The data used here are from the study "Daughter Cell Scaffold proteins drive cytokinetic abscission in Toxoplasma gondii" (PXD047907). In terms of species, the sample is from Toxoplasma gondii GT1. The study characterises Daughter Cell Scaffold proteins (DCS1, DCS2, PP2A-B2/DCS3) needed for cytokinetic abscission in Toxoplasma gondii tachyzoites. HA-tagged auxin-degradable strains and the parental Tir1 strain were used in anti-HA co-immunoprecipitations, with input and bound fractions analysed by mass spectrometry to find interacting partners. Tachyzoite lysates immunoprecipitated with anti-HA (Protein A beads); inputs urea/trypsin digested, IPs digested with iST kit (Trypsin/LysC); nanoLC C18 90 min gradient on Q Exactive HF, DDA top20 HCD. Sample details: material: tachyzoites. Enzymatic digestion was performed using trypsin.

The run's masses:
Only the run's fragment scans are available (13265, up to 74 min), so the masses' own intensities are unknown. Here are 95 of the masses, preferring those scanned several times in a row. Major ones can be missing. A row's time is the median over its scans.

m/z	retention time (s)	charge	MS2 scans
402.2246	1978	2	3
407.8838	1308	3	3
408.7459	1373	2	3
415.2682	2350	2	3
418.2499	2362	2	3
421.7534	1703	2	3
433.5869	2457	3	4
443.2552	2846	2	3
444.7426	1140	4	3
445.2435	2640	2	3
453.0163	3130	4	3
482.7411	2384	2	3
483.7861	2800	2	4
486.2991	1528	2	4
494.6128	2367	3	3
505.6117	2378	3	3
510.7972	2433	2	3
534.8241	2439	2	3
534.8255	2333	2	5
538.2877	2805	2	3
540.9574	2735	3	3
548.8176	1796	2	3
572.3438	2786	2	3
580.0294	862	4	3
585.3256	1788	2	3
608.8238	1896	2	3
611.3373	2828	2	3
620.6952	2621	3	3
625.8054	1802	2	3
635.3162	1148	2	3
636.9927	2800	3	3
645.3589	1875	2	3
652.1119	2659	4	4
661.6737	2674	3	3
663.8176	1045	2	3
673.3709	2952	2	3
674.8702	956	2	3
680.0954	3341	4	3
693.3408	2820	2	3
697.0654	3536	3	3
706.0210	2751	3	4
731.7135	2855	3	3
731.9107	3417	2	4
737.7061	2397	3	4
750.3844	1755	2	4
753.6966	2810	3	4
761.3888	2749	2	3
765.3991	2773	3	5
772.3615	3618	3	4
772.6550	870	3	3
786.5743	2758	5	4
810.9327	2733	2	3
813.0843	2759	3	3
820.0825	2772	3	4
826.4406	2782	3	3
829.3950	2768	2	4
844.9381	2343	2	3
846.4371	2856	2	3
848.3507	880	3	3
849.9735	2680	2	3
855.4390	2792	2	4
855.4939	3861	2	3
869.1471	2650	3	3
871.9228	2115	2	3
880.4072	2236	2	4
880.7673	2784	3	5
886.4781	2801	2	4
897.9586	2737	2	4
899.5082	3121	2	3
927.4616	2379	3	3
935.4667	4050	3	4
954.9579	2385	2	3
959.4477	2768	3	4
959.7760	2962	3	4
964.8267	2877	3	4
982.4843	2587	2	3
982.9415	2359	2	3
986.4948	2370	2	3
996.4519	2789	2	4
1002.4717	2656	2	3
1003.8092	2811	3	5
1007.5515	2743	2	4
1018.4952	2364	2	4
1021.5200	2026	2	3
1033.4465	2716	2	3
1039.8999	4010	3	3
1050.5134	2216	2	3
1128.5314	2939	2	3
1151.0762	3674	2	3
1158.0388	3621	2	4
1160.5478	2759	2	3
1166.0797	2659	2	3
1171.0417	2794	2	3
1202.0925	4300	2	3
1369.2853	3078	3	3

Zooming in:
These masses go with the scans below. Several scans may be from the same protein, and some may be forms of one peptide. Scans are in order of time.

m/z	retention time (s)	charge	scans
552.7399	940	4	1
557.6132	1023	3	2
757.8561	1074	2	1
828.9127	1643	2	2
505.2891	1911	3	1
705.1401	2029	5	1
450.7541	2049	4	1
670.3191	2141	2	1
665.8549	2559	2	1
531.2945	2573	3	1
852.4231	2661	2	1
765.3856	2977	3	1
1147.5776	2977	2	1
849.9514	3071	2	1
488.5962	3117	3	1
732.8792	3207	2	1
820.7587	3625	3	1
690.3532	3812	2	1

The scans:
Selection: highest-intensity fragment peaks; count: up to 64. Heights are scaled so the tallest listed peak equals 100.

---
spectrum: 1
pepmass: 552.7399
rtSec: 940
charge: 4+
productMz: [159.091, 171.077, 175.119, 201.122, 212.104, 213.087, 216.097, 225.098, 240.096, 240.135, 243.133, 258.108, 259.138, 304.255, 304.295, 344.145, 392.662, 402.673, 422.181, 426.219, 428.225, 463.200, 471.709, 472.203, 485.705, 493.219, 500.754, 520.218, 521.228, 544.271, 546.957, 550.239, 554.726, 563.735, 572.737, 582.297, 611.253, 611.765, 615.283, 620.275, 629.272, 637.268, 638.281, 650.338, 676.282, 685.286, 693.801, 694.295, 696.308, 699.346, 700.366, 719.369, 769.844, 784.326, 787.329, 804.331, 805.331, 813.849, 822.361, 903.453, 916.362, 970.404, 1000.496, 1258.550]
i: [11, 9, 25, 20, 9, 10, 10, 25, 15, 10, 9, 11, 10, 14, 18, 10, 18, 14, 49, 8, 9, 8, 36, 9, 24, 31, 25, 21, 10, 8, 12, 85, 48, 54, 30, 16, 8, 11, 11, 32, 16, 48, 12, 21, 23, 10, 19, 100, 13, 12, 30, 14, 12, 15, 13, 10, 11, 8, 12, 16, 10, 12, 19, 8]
Fragment ions:
175.12: y1 +R
422.18: y3 +SC(+57.02)
493.22: y4 +A
550.24: y5 +G
637.27: y6 +S
694.30: y7 +G
822.36: y8 +Q
769.84: y14++
225.10: b2 +SH
784.33: b7
392.66: b7++
970.40: b8 +W
485.71: b8++
572.74: b10++ +SS
629.27: b11++ +L
693.80: b12++ +E
676.28: y7-H2O
805.33: y8-NH3
402.67: y8-H2O++
344.15: b3-H2O
520.22: b9-H2O++
563.74: b10-H2O++
620.28: b11-H2O++
685.29: b12-NH3++
201.12: internal SL
216.10: internal SGA
240.10: internal EQ-H2O
243.13: internal LE
258.11: internal EQ
159.09: immonium W
Peptide: SHHHGNNWSSLEQGSGASC(+57.02)R
Estimated confidence: 99%
Source protein: Uncharacterized protein (TGGT1_244460, S7VMY1)

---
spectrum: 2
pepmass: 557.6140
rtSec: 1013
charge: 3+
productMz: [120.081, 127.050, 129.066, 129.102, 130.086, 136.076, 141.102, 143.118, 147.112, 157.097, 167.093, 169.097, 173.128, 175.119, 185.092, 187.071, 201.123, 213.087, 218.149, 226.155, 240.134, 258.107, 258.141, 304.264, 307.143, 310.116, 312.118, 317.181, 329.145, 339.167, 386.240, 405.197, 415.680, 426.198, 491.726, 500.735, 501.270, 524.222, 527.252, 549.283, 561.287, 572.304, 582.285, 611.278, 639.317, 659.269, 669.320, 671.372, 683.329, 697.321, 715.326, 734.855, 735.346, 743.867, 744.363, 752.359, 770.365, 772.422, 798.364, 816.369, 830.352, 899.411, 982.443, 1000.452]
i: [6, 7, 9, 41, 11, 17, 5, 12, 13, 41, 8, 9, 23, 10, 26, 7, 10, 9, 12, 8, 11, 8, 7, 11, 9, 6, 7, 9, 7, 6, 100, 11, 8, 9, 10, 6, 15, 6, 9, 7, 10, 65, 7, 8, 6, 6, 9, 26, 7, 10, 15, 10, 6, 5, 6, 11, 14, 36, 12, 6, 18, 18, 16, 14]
Fragment ions:
147.11: y1 +K
218.15: y2 +A
386.24: y4 +PA
501.27: y5 +D
572.30: y6 +A
671.37: y7 +V
772.42: y8 +T
743.87: y15++
185.09: b2 +SP
582.29: b6
669.32: b7 +S
770.37: b8 +T
899.41: b9 +E
1000.45: b10 +T
500.74: b10++
129.10: y1-H2O
130.09: y1-NH3
201.12: y2-NH3
752.36: b8-H2O
982.44: b10-H2O
491.73: b10-H2O++
157.10: a2
141.10: internal PA-CO
169.10: internal PA
187.07: internal AD
213.09: internal DP
226.16: internal PK
240.13: internal PAA
744.36: y15++ 13C
Peptide: SPPKGDSTETVADPAAK
Estimated confidence: 99%
Source protein: Uncharacterized protein (TGGT1_244460, S7VMY1)

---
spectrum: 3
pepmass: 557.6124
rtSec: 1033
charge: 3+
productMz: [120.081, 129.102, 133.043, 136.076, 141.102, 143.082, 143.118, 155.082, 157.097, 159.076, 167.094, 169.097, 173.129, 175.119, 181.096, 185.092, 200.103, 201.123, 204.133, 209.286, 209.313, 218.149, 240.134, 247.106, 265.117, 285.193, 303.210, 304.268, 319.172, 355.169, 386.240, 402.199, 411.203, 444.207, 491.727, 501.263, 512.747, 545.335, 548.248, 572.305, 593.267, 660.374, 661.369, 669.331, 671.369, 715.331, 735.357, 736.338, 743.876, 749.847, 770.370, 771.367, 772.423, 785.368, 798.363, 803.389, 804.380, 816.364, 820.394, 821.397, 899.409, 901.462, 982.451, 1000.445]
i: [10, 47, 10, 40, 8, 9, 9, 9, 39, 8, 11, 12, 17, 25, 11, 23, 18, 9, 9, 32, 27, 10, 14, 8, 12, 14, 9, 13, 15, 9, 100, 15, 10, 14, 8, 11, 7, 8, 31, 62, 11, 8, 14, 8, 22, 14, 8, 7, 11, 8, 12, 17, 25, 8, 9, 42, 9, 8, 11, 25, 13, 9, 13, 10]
Same precursor as scan 2 and at about the same time. Recurring here: that scan's b10, y2, y4, y5, y6, y7, y8 and y15++.
Fragment ions:
218.15: y2 +AK
386.24: y4 +PA
501.26: y5 +D
572.31: y6 +A
671.37: y7 +V
772.42: y8 +T
901.46: y9 +E
743.88: y15++
185.09: b2 +SP
669.33: b7
770.37: b8 +T
899.41: b9 +E
1000.45: b10 +T
129.10: y1-H2O
201.12: y2-NH3
735.36: y15-NH3++
982.45: b10-H2O
491.73: b10-H2O++
157.10: a2
240.13: internal PAA
Peptide: SPPKGDSTETVADPAAK
Estimated confidence: 99%
Source protein: Uncharacterized protein (TGGT1_244460, S7VMY1)

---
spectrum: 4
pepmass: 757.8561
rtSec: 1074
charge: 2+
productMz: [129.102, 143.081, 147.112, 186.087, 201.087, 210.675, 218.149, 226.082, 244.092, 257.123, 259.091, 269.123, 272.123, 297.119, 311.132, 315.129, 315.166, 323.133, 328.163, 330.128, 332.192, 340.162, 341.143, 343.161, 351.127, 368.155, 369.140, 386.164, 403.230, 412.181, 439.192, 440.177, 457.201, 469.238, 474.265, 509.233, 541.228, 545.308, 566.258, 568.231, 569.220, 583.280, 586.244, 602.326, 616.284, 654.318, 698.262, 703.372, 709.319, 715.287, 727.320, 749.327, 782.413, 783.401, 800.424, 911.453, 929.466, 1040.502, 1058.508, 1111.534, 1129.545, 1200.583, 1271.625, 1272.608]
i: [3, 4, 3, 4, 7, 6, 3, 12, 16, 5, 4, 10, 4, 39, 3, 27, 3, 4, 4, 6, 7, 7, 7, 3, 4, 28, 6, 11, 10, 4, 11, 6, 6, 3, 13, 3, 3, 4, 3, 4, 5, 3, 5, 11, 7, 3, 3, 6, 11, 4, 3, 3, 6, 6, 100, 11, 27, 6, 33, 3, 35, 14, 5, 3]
Fragment ions:
147.11: y1 +K
218.15: y2 +A
332.19: y3 +N
403.23: y4 +A
474.27: y5 +A
545.31: y6 +A
602.33: y7 +G
703.37: y8 +T
800.42: y9 +P
929.47: y10 +E
1058.51: y11 +E
1129.55: y12 +A
1200.58: y13 +A
1271.63: y14 +A
244.09: b2 +EN
315.13: b3 +A
386.16: b4 +A
457.20: b5 +A
586.24: b6 +E
715.29: b7 +E
129.10: y1-H2O
315.17: y3-NH3
782.41: y9-H2O
783.40: y9-NH3
911.45: y10-H2O
1040.50: y11-H2O
1111.53: y12-H2O
226.08: b2-H2O
297.12: b3-H2O
368.16: b4-H2O
369.14: b4-NH3
439.19: b5-H2O
440.18: b5-NH3
568.23: b6-H2O
569.22: b6-NH3
698.26: b7-NH3
143.08: internal AA
186.09: internal NA
201.09: internal AE
257.12: internal NAA
259.09: internal EE
272.12: internal AAE
328.16: internal NAAA
330.13: internal AEE
343.16: internal AAAE
469.24: internal PTGAAA
Peptide: ENAAAEEPTGAAANAK
Estimated confidence: 99%
Source protein: Arginine decarboxylase (TGGT1_280700, S7UTQ6)

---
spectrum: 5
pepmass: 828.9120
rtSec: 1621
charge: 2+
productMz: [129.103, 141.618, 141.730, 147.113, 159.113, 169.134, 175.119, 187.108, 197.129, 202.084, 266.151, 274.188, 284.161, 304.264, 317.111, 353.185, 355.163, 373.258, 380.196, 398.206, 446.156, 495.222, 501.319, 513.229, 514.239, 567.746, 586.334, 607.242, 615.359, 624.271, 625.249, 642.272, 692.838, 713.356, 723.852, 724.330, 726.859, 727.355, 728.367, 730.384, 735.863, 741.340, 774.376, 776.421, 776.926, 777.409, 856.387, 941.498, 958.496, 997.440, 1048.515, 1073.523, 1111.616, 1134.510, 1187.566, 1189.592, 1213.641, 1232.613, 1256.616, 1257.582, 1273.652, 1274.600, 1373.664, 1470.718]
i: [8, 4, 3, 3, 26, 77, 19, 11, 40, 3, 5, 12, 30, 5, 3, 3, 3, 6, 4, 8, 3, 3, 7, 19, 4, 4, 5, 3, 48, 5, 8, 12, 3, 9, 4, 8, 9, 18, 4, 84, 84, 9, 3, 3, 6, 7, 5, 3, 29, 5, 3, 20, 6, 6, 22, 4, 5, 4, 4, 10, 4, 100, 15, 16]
Fragment ions: -
Peptide: unknown

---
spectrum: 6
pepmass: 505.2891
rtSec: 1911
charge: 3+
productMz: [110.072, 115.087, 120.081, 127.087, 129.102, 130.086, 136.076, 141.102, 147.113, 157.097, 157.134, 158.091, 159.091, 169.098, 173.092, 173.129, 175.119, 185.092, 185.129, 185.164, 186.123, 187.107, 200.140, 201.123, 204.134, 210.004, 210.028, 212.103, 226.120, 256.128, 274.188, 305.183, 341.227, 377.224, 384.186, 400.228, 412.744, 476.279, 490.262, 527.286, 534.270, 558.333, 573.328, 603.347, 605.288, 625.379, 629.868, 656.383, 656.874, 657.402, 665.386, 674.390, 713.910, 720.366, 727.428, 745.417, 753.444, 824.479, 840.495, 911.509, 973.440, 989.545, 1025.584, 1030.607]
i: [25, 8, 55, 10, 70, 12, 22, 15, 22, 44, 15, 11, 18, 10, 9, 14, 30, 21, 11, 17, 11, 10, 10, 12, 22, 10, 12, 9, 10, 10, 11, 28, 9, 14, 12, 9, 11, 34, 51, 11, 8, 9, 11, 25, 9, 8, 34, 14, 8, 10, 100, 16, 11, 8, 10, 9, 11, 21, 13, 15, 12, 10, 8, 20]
Fragment ions:
147.11: y1 +K
204.13: y2 +G
305.18: y3 +T
490.26: y5 +GQ
603.35: y6 +L
674.39: y7 +A
745.42: y8 +A
989.55: y10 +PF
573.33: y11++ +R
629.87: y12++ +L
665.39: y13++ +A
713.91: y14++ +P
476.28: y14+++
185.09: b2 +SP
256.13: b3 +A
911.51: b9
129.10: y1-H2O
130.09: y1-NH3
186.12: y2-H2O
187.11: y2-NH3
656.87: y13-NH3++
157.10: a2
141.10: internal PA-CO
157.13: internal AL-CO
169.10: internal PA
185.13: internal AL
341.23: internal ALR
120.08: immonium F
Peptide: SPALRPFAALGQTGK
Estimated confidence: 99%
Source protein: Uncharacterized protein (TGGT1_244460, S7VMY1)

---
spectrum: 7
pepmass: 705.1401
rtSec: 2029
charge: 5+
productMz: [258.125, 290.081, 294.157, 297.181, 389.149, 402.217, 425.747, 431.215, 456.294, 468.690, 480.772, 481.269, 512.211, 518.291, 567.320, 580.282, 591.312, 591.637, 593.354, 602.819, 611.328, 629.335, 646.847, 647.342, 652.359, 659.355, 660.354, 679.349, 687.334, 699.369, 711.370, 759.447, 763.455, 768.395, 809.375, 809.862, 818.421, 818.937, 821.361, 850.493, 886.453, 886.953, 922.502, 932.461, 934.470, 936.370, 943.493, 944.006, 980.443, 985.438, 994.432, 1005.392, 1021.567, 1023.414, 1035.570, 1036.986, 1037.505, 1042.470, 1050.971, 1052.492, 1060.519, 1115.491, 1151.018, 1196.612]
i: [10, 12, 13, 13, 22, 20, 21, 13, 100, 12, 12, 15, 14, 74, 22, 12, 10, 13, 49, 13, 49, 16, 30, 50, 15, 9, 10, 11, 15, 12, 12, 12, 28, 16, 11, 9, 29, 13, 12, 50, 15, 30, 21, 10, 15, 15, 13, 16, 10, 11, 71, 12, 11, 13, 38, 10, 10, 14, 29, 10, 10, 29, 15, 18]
Fragment ions:
456.29: y4
593.35: y5 +H
297.18: y5++
763.46: y7 +GI
850.49: y8 +S
425.75: y8++
1035.57: y10 +GQ
518.29: y10++
611.33: y11++ +W
646.85: y12++ +A
711.37: y13++ +E
294.16: b3 +VGH
431.22: b4 +H
821.36: b8
936.37: b9 +D
468.69: b9++
1023.41: b10 +S
512.21: b10++
994.43: b18++
1050.97: b19++ +L
1115.49: b20++ +E
1151.02: b21++ +A
480.77: y9-H2O++
481.27: y9-NH3++
602.82: y11-NH3++
1005.39: b10-H2O
985.44: b18-H2O++
1042.47: b19-NH3++
258.13: internal AW
Peptide: VGHHSTSDDSFQYRPSGELEAWGQSGIHPIAR
Estimated confidence: 90%
Source protein: 2-oxoisovalerate dehydrogenase subunit alpha (TGGT1_239490, S7W6J0)

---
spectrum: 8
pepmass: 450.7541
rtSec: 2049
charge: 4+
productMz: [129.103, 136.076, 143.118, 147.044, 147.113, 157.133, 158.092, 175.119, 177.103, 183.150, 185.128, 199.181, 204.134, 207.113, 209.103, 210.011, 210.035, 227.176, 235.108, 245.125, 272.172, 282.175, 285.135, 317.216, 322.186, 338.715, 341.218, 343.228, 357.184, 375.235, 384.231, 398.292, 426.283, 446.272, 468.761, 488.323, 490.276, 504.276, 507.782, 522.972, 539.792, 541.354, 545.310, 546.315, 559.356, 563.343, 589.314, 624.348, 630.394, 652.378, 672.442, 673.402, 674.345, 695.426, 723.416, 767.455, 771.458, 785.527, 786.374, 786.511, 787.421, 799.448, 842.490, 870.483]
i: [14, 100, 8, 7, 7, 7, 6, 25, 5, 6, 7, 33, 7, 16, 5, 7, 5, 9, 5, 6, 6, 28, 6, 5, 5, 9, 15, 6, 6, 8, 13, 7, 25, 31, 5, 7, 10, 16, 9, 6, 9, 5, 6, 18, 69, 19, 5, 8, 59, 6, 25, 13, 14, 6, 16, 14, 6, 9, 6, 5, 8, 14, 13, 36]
Fragment ions:
175.12: y1 +R
375.24: y3 +IS
446.27: y4 +A
559.36: y5 +L
630.39: y6 +A
767.46: y7 +H
384.23: y7++
546.32: y15+++
235.11: b2 +YA
158.09: y1-NH3
245.13: y2-NH3
357.18: b6-NH3++
207.11: a2
157.13: internal AL-CO
185.13: internal AL
209.10: internal HA
285.14: internal FH
322.19: internal HAL
136.08: immonium Y
Peptide: YAERPIGVFHALAISR
Estimated confidence: 99%
Source protein: Arginine decarboxylase (TGGT1_280700, S7UTQ6)
Looks chimeric with: RAVVHLLASILR [z=3] - b4 426.28, y4 488.32, b5 563.34, y6 672.44, y7 785.53

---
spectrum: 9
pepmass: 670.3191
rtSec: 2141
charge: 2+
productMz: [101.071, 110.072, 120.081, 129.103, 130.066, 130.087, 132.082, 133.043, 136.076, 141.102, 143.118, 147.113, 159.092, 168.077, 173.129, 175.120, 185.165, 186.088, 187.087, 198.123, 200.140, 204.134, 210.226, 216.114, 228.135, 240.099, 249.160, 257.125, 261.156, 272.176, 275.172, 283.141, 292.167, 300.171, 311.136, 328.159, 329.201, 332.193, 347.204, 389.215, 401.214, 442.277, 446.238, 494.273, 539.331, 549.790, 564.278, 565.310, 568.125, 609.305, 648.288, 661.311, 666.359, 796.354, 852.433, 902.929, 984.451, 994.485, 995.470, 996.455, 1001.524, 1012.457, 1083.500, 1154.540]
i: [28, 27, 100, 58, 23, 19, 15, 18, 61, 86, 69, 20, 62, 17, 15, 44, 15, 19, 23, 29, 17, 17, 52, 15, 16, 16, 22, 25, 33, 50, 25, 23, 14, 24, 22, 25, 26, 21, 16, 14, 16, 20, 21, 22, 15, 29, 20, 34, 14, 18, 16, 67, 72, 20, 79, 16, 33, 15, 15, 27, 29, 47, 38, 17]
Fragment ions:
175.12: y1 +R
347.20: y3 +TA
494.27: y4 +F
565.31: y5 +A
666.36: y6 +T
852.43: y7 +W
1012.46: y8 +C(+57.02)
1083.50: y9 +A
1154.54: y10 +A
186.09: b2 +QG
257.13: b3 +A
328.16: b4 +A
168.08: b2-H2O
240.10: b3-NH3
311.14: b4-NH3
101.07: a1
661.31: precursor-H2O++
120.08: immonium F
133.04: immonium C(cam)
159.09: immonium W
Peptide: QGAAC(+57.02)WTAFTAR
Estimated confidence: 99%
Source protein: Uncharacterized protein (TGGT1_244460, S7VMY1)

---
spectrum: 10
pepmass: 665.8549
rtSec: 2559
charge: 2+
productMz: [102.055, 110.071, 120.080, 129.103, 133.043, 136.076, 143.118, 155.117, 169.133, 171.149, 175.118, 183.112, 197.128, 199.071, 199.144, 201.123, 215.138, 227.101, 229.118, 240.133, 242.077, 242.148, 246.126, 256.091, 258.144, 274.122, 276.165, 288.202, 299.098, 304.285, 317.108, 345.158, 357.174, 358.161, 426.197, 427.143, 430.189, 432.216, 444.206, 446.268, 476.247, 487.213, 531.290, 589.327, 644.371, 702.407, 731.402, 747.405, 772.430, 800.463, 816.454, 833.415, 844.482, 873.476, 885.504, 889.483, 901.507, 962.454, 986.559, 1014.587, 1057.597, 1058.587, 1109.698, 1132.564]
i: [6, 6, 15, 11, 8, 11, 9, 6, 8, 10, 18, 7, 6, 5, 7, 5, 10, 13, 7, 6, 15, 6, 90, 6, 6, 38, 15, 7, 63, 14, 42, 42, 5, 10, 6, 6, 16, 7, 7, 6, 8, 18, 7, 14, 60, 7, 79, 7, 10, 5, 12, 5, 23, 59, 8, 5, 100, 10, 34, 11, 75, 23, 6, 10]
Fragment ions:
175.12: y1 +R
276.17: y2 +T
476.25: y4 +AE
589.33: y5 +L
702.41: y6 +L
816.45: y7 +N
873.48: y8 +G
986.56: y9 +L
1057.60: y10 +A
274.12: b2 +C(+57.02)I
345.16: b3 +A
133.04: a1
246.13: a2
242.15: internal ALG
102.06: immonium E
Peptide: C(+57.02)IALGNLLAETR
Estimated confidence: 90%
Source protein: Uncharacterized protein (TGGT1_244460, S7VMY1)

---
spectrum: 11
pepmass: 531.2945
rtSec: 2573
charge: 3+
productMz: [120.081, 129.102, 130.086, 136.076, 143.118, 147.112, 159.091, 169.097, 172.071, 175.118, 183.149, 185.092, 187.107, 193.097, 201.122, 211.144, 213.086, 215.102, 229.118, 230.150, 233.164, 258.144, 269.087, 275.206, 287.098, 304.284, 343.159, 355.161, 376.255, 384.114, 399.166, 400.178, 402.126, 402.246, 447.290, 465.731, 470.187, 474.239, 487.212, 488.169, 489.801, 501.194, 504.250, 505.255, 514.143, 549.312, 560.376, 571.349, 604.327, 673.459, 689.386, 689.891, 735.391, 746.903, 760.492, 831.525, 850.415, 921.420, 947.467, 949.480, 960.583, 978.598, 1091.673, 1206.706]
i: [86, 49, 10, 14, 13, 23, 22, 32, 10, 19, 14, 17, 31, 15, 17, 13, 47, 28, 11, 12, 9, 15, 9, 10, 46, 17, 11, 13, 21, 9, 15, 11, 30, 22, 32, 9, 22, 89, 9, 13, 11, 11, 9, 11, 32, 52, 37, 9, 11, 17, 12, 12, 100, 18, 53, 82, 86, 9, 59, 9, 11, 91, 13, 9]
Fragment ions:
147.11: y1 +K
275.21: y2 +K
376.26: y3 +T
447.29: y4 +A
560.38: y5 +L
673.46: y6 +L
760.49: y7 +S
831.53: y8 +A
978.60: y9 +F
489.80: y9++
1091.67: y10 +L
1206.71: y11 +D
689.39: y13++ +GN
746.90: y14++ +D
215.10: b2 +VD
501.19: b5 +GND
129.10: y1-H2O
130.09: y1-NH3
960.58: y9-H2O
187.11: a2
287.10: internal DGN
343.16: internal NDL
400.18: internal GNDL
402.13: internal DGND
120.08: immonium F
689.89: y13++ 13C
Peptide: VDGNDLFASLLATKK
Estimated confidence: 99%
Source protein: 2-oxoisovalerate dehydrogenase subunit alpha (TGGT1_239490, S7W6J0)
Looks chimeric with: IPDWFLNR [z=2] - y1 175.12, b2 211.14, y3 402.25, y4 549.31, y5 735.39, y6 850.42, y7 947.47

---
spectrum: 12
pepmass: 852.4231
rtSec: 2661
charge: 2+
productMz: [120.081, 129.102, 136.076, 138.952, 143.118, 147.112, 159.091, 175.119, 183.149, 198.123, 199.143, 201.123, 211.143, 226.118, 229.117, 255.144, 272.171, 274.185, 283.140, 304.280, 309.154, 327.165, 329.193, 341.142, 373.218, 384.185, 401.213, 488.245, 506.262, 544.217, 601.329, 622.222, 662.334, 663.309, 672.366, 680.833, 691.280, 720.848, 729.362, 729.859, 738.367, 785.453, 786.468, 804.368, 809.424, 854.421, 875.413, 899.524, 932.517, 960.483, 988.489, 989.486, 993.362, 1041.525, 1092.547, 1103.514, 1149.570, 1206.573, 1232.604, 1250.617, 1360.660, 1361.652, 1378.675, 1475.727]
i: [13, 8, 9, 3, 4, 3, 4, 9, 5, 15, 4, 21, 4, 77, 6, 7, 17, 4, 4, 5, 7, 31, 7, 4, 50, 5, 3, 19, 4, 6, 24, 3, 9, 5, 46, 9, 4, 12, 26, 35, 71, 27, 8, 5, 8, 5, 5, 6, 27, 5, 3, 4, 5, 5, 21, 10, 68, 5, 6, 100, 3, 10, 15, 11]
Fragment ions:
175.12: y1 +R
272.17: y2 +P
373.22: y3 +T
488.25: y4 +D
601.33: y5 +L
672.37: y6 +A
785.45: y7 +L
932.52: y8 +F
1092.55: y9 +C(+57.02)
1149.57: y10 +G
1250.62: y11 +T
1378.68: y12 +Q
1475.73: y13 +P
738.37: y13++
229.12: b2 +DL
1103.51: b10
255.14: y2-NH3
1232.60: y11-H2O
1360.66: y12-H2O
1361.65: y12-NH3
680.83: y12-H2O++
729.36: y13-H2O++
729.86: y13-NH3++
201.12: a2
183.15: internal LP-CO
198.12: internal PQ-CO
211.14: internal LP
226.12: internal PQ
309.15: internal PQT-H2O
327.17: internal PQT
384.19: internal PQTG
544.22: internal PQTGC(+57.02)
691.28: internal PQTGC(+57.02)F
120.08: immonium F
Peptide: DLPQTGC(+57.02)FLALDTPR
Estimated confidence: 99%
Source protein: Uncharacterized protein (TGGT1_244460, S7VMY1)

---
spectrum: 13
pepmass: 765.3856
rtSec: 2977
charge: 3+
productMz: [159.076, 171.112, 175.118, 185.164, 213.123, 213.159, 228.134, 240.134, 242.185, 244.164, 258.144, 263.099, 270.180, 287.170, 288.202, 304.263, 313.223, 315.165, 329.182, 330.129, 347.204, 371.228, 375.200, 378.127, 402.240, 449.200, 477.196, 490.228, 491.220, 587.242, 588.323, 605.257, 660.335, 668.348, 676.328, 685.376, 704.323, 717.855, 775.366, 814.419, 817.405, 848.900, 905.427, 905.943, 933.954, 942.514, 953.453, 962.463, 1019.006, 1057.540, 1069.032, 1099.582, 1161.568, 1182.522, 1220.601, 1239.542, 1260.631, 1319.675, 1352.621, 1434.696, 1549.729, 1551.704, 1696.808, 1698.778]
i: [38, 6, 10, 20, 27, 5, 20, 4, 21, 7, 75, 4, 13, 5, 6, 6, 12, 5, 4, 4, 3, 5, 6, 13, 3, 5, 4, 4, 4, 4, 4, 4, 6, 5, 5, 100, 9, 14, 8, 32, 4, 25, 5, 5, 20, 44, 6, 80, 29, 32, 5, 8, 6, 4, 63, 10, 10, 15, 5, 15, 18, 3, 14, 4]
Fragment ions:
175.12: y1 +R
288.20: y2 +L
402.24: y3 +N
588.32: y4 +W
685.38: y5 +P
814.42: y6 +E
942.51: y7 +K
1057.54: y8 +D
1220.60: y9 +Y
1319.68: y10 +V
660.34: y10++
1434.70: y11 +D
717.86: y11++
1549.73: y12 +D
775.37: y12++
848.90: y13++ +F
933.95: y15++ +GI
962.46: y16++ +G
1019.01: y17++ +I
159.08: b2 +SA
258.14: b3 +V
371.23: b4 +I
1352.62: b13
668.35: y5-NH3
953.45: y16-H2O++
240.13: b3-H2O
171.11: internal AV
185.16: internal VI-CO
213.16: internal VI
228.13: internal NL
270.18: internal VIG
330.13: internal DDV
375.20: internal GGIF
378.13: internal FDD
477.20: internal FDDV
Peptide: SAVIGGIFDDVYDKEPWNLR
Estimated confidence: 99%
Source protein: 2-oxoisovalerate dehydrogenase subunit alpha (TGGT1_239490, S7W6J0)

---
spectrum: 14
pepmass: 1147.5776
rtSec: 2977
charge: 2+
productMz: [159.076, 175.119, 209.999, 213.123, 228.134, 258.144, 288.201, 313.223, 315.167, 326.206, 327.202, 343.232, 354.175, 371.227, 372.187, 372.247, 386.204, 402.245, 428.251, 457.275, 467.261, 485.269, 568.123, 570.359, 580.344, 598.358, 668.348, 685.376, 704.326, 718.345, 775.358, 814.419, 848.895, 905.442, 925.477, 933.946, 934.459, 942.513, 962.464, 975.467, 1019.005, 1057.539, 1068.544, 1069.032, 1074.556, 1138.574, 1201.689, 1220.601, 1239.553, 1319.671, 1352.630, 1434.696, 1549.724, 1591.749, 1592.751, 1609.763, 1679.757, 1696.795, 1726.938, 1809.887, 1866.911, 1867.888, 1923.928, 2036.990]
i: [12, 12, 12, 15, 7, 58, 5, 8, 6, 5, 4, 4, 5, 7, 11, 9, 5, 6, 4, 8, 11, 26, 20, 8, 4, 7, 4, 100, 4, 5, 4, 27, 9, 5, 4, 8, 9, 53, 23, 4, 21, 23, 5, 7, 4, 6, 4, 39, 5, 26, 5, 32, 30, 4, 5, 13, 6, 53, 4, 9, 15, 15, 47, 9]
The same neutral mass as scan 13, at another charge and at about the same time. Shared peaks include scan 13's y10, y11, y12, y12++, y13++, y15++, y16++ and y17++.
Fragment ions:
175.12: y1 +R
288.20: y2 +L
402.25: y3 +N
685.38: y5 +PW
814.42: y6 +E
942.51: y7 +K
1057.54: y8 +D
1220.60: y9 +Y
1319.67: y10 +V
1434.70: y11 +D
1549.72: y12 +D
775.36: y12++
1696.80: y13 +F
848.90: y13++
1809.89: y14 +I
905.44: y14++
1866.91: y15 +G
933.95: y15++
1923.93: y16 +G
962.46: y16++
2036.99: y17 +I
1019.01: y17++
1068.54: y18++ +V
159.08: b2 +SA
258.14: b3 +V
371.23: b4 +I
428.25: b5 +G
485.27: b6 +G
598.36: b7 +I
975.47: b10 +FDD
1352.63: b13 +VYD
1609.76: b15 +KE
668.35: y5-NH3
925.48: y7-NH3
1679.76: y13-NH3
467.26: b6-H2O
580.34: b7-H2O
1591.75: b15-H2O
1592.75: b15-NH3
343.23: a4
457.28: a6
570.36: a7
1138.57: precursor-H2O++
228.13: internal NL
327.20: internal VIGG
Peptide: SAVIGGIFDDVYDKEPWNLR
Estimated confidence: 99%
Source protein: 2-oxoisovalerate dehydrogenase subunit alpha (TGGT1_239490, S7W6J0)

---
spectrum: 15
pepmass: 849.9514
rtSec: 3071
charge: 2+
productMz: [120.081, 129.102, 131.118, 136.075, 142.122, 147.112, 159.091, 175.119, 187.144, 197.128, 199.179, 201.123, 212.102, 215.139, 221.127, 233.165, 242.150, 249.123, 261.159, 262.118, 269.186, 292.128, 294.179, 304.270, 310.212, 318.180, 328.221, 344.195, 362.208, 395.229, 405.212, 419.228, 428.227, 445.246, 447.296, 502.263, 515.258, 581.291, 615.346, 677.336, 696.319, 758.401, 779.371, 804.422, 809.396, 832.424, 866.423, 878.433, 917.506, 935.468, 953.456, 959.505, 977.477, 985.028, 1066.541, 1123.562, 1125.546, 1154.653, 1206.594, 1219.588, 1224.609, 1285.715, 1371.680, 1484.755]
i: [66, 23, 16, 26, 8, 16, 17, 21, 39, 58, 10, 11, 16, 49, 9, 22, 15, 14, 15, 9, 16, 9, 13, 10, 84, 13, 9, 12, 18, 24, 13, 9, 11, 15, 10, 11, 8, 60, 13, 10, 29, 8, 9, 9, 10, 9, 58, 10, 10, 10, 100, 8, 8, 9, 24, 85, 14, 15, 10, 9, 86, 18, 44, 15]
Fragment ions:
147.11: y1 +K
294.18: y2 +F
395.23: y3 +T
581.29: y5 +GE
696.32: y6 +D
809.40: y7 +L
866.42: y8 +G
953.46: y9 +S
1066.54: y10 +L
1123.56: y11 +G
1224.61: y12 +T
1371.68: y13 +F
1484.76: y14 +L
215.14: b2 +IT
328.22: b3 +L
129.10: y1-H2O
1206.59: y12-H2O
677.34: y13-H2O++
197.13: b2-H2O
310.21: b3-H2O
615.35: b6-H2O
187.14: a2
201.12: internal LS
221.13: internal FT-CO
233.17: internal LF-CO
249.12: internal FT
261.16: internal LF
344.20: internal TLF-H2O
362.21: internal TLF
419.23: internal LFTG
120.08: immonium F
Peptide: ITLFTGLSGLDGETFK
Estimated confidence: 99%
Source protein: Arginine decarboxylase (TGGT1_280700, S7UTQ6)

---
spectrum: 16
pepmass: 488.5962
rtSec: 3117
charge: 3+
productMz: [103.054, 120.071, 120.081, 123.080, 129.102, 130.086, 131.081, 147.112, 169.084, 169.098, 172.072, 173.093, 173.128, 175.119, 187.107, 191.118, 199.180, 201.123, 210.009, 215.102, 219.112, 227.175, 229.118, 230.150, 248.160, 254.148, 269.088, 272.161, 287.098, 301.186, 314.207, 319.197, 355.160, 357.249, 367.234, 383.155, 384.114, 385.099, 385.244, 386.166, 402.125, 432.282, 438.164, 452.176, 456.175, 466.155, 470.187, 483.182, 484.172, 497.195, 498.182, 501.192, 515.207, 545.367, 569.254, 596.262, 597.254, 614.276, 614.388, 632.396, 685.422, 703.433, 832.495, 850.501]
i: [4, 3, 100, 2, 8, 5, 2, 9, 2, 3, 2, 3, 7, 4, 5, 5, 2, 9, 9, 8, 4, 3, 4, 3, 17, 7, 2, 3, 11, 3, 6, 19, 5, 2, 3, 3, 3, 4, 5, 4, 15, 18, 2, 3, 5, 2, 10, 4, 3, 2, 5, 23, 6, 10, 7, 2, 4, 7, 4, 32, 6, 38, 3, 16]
Relative to scan 11, this peptide measures about 128.09 Da lighter. The peaks in common include that scan's b2, b5 and y1. Shifted by that mass: scan 11's y3 to 248.16 (y2 here), y4 to 319.20 (y3 here), y5 to 432.28 (y4 here), y6 to 545.37 (y5 here), y7 to 632.40 (y6 here).
Fragment ions:
147.11: y1 +K
248.16: y2 +T
319.20: y3 +A
432.28: y4 +L
545.37: y5 +L
632.40: y6 +S
703.43: y7 +A
850.50: y8 +F
215.10: b2 +VD
386.17: b4 +GN
501.19: b5 +D
614.28: b6 +L
129.10: y1-H2O
130.09: y1-NH3
230.15: y2-H2O
301.19: y3-H2O
614.39: y6-H2O
685.42: y7-H2O
832.50: y8-H2O
483.18: b5-H2O
484.17: b5-NH3
596.26: b6-H2O
597.25: b6-NH3
187.11: a2
172.07: internal GN
173.09: internal AT
173.13: internal SL-CO
191.12: internal FA-CO
199.18: internal LL-CO
201.12: internal SL
219.11: internal FA
227.18: internal LL
229.12: internal DL
254.15: internal ASL-H2O
272.16: internal ASL
287.10: internal DGN
314.21: internal SLL
385.24: internal ASLL
402.13: internal DGND
120.08: immonium F
Peptide: VDGNDLFASLLATK
Estimated confidence: 99%
Source protein: 2-oxoisovalerate dehydrogenase subunit alpha (TGGT1_239490, S7W6J0)

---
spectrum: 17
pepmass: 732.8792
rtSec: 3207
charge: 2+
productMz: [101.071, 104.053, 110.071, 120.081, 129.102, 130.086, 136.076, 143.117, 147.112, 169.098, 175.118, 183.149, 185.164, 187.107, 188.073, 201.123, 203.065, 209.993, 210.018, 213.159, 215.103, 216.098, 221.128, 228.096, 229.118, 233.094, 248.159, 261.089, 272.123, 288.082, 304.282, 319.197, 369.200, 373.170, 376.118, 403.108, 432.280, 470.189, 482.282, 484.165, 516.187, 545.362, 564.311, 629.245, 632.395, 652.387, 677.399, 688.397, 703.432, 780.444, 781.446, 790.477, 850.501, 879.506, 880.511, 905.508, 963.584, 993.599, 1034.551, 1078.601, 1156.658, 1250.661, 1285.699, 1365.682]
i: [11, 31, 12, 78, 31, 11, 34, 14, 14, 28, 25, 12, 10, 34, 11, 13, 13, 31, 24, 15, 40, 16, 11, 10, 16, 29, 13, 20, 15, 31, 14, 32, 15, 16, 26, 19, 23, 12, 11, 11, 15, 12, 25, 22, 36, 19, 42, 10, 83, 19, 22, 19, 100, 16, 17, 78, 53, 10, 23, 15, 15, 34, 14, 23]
Relative to scan 16, this peptide measures about 0.98 Da heavier. The peaks in common include scan 16's y1, y2, y3, y4, y5, y6, y7 and y8.
Fragment ions:
147.11: y1 +K
248.16: y2 +T
319.20: y3 +A
432.28: y4 +L
545.36: y5 +L
632.40: y6 +S
703.43: y7 +A
850.50: y8 +F
963.58: y9 +L
1078.60: y10 +D
1250.66: y12 +GN(+0.98)
1365.68: y13 +D
215.10: b2 +VD
272.12: b3 +G
129.10: y1-H2O
130.09: y1-NH3
484.17: b5-H2O
187.11: a2
201.12: internal SL
229.12: internal DL
288.08: internal DGN(+0.98)
403.11: internal DGN(+0.98)D
120.08: immonium F
Peptide: VDGN(+0.98)DLFASLLATK
Estimated confidence: 99%
Source protein: 2-oxoisovalerate dehydrogenase subunit alpha (TGGT1_239490, S7W6J0)

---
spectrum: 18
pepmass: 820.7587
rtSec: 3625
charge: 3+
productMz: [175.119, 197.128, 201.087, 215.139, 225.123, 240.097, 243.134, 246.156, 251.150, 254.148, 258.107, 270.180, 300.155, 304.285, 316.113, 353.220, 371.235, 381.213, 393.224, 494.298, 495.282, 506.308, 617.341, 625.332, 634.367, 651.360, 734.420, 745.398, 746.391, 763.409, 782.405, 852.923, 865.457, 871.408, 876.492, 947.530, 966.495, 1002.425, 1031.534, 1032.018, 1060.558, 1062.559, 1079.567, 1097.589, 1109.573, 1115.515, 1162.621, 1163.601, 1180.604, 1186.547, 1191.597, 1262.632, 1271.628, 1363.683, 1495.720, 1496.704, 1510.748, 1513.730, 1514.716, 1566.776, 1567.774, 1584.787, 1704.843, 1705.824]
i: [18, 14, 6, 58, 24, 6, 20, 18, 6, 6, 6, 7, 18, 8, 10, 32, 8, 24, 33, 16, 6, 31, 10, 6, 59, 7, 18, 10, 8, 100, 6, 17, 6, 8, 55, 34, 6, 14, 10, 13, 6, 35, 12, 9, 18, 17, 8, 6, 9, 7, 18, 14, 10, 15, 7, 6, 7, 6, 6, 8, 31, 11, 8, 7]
Fragment ions:
175.12: y1 +R
246.16: y2 +A
393.22: y3 +F
506.31: y4 +L
634.37: y5 +Q
763.41: y6 +E
876.49: y7 +L
947.53: y8 +A
1062.56: y9 +D
1191.60: y10 +E
1262.63: y11 +A
1363.68: y12 +T
1510.75: y13 +F
1567.77: y14 +G
1704.84: y15 +H
852.92: y15++
1031.53: y18++ +LML
1109.57: y20++ +GV
243.13: b2 +EL
300.16: b3 +G
1097.59: b10
1513.73: b14
1584.79: b15 +A
617.34: y5-NH3
745.40: y6-H2O
746.39: y6-NH3
225.12: b2-H2O
381.21: b4-H2O
494.30: b5-H2O
625.33: b6-H2O
1079.57: b10-H2O
1495.72: b14-H2O
1566.78: b15-H2O
215.14: a2
201.09: internal AE
240.10: internal EQ-H2O
251.15: internal LH
258.11: internal EQ
270.18: internal LGV
316.11: internal AED
Peptide: ELGVLMLHGFTAEDALEQLFAR
Estimated confidence: 99%
Source protein: 2-oxoisovalerate dehydrogenase subunit alpha (TGGT1_239490, S7W6J0)

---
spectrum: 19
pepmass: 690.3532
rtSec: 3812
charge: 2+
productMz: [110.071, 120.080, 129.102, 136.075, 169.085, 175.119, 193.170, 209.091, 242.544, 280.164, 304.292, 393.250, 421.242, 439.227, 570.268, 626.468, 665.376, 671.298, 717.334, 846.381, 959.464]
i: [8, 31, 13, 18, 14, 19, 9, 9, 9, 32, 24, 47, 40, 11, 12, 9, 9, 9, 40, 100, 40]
Fragment ions:
175.12: y1 +R
439.23: y3 +TY
570.27: y4 +M
717.33: y5 +F
846.38: y6 +E
959.46: y7 +I
209.09: b2 +(-17.03)-QP
421.24: b4 +VL
280.16: a3
393.25: a4
120.08: immonium F
136.08: immonium Y
Peptide: (-17.03)-QPVLIEFMTYR
Estimated confidence: 99%
Source protein: 2-oxoisovalerate dehydrogenase subunit alpha (TGGT1_239490, S7W6J0)

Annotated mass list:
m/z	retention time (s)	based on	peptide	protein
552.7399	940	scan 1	SHHHGNNWSSLEQGSGASC(+57.02)R	Uncharacterized protein (S7VMY1)
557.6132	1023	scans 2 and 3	SPPKGDSTETVADPAAK	Uncharacterized protein (S7VMY1)
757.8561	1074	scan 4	ENAAAEEPTGAAANAK	Arginine decarboxylase (S7UTQ6)
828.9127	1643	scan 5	unlabelled	-
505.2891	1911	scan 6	SPALRPFAALGQTGK	Uncharacterized protein (S7VMY1)
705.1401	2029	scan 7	VGHHSTSDDSFQYRPSGELEAWGQSGIHPIAR	2-oxoisovalerate dehydrogenase subunit alpha (S7W6J0)
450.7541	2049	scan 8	YAERPIGVFHALAISR	Arginine decarboxylase (S7UTQ6)
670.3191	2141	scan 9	QGAAC(+57.02)WTAFTAR	Uncharacterized protein (S7VMY1)
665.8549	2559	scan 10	C(+57.02)IALGNLLAETR	Uncharacterized protein (S7VMY1)
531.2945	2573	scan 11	VDGNDLFASLLATKK	2-oxoisovalerate dehydrogenase subunit alpha (S7W6J0)
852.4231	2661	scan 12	DLPQTGC(+57.02)FLALDTPR	Uncharacterized protein (S7VMY1)
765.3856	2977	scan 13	SAVIGGIFDDVYDKEPWNLR	2-oxoisovalerate dehydrogenase subunit alpha (S7W6J0)
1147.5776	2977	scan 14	SAVIGGIFDDVYDKEPWNLR	2-oxoisovalerate dehydrogenase subunit alpha (S7W6J0)
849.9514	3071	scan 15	ITLFTGLSGLDGETFK	Arginine decarboxylase (S7UTQ6)
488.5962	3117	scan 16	VDGNDLFASLLATK	2-oxoisovalerate dehydrogenase subunit alpha (S7W6J0)
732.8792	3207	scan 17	VDGN(+0.98)DLFASLLATK	2-oxoisovalerate dehydrogenase subunit alpha (S7W6J0)
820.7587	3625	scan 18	ELGVLMLHGFTAEDALEQLFAR	2-oxoisovalerate dehydrogenase subunit alpha (S7W6J0)
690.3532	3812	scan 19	(-17.03)-QPVLIEFMTYR	2-oxoisovalerate dehydrogenase subunit alpha (S7W6J0)

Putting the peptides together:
- Scans 1, 2, 3, 6, 9, 10 and 12: 6 peptides of Uncharacterized protein (TGGT1_244460, S7VMY1). These scans cover residues 396-407, 637-651, 998-1017, 1094-1120 and 1177-1193 of its 1239 residues.
- Scans 4, 8 and 15: 3 peptides of Arginine decarboxylase (TGGT1_280700, S7UTQ6). These scans cover residues 468-483, 881-896 and 994-1009 of its 1225 residues.
- Scans 7, 11, 13, 14, 16, 17, 18 and 19: 6 peptides of 2-oxoisovalerate dehydrogenase subunit alpha (TGGT1_239490, S7W6J0). These scans cover residues 282-303, 420-434, 444-486 and 526-545 of its 571 residues.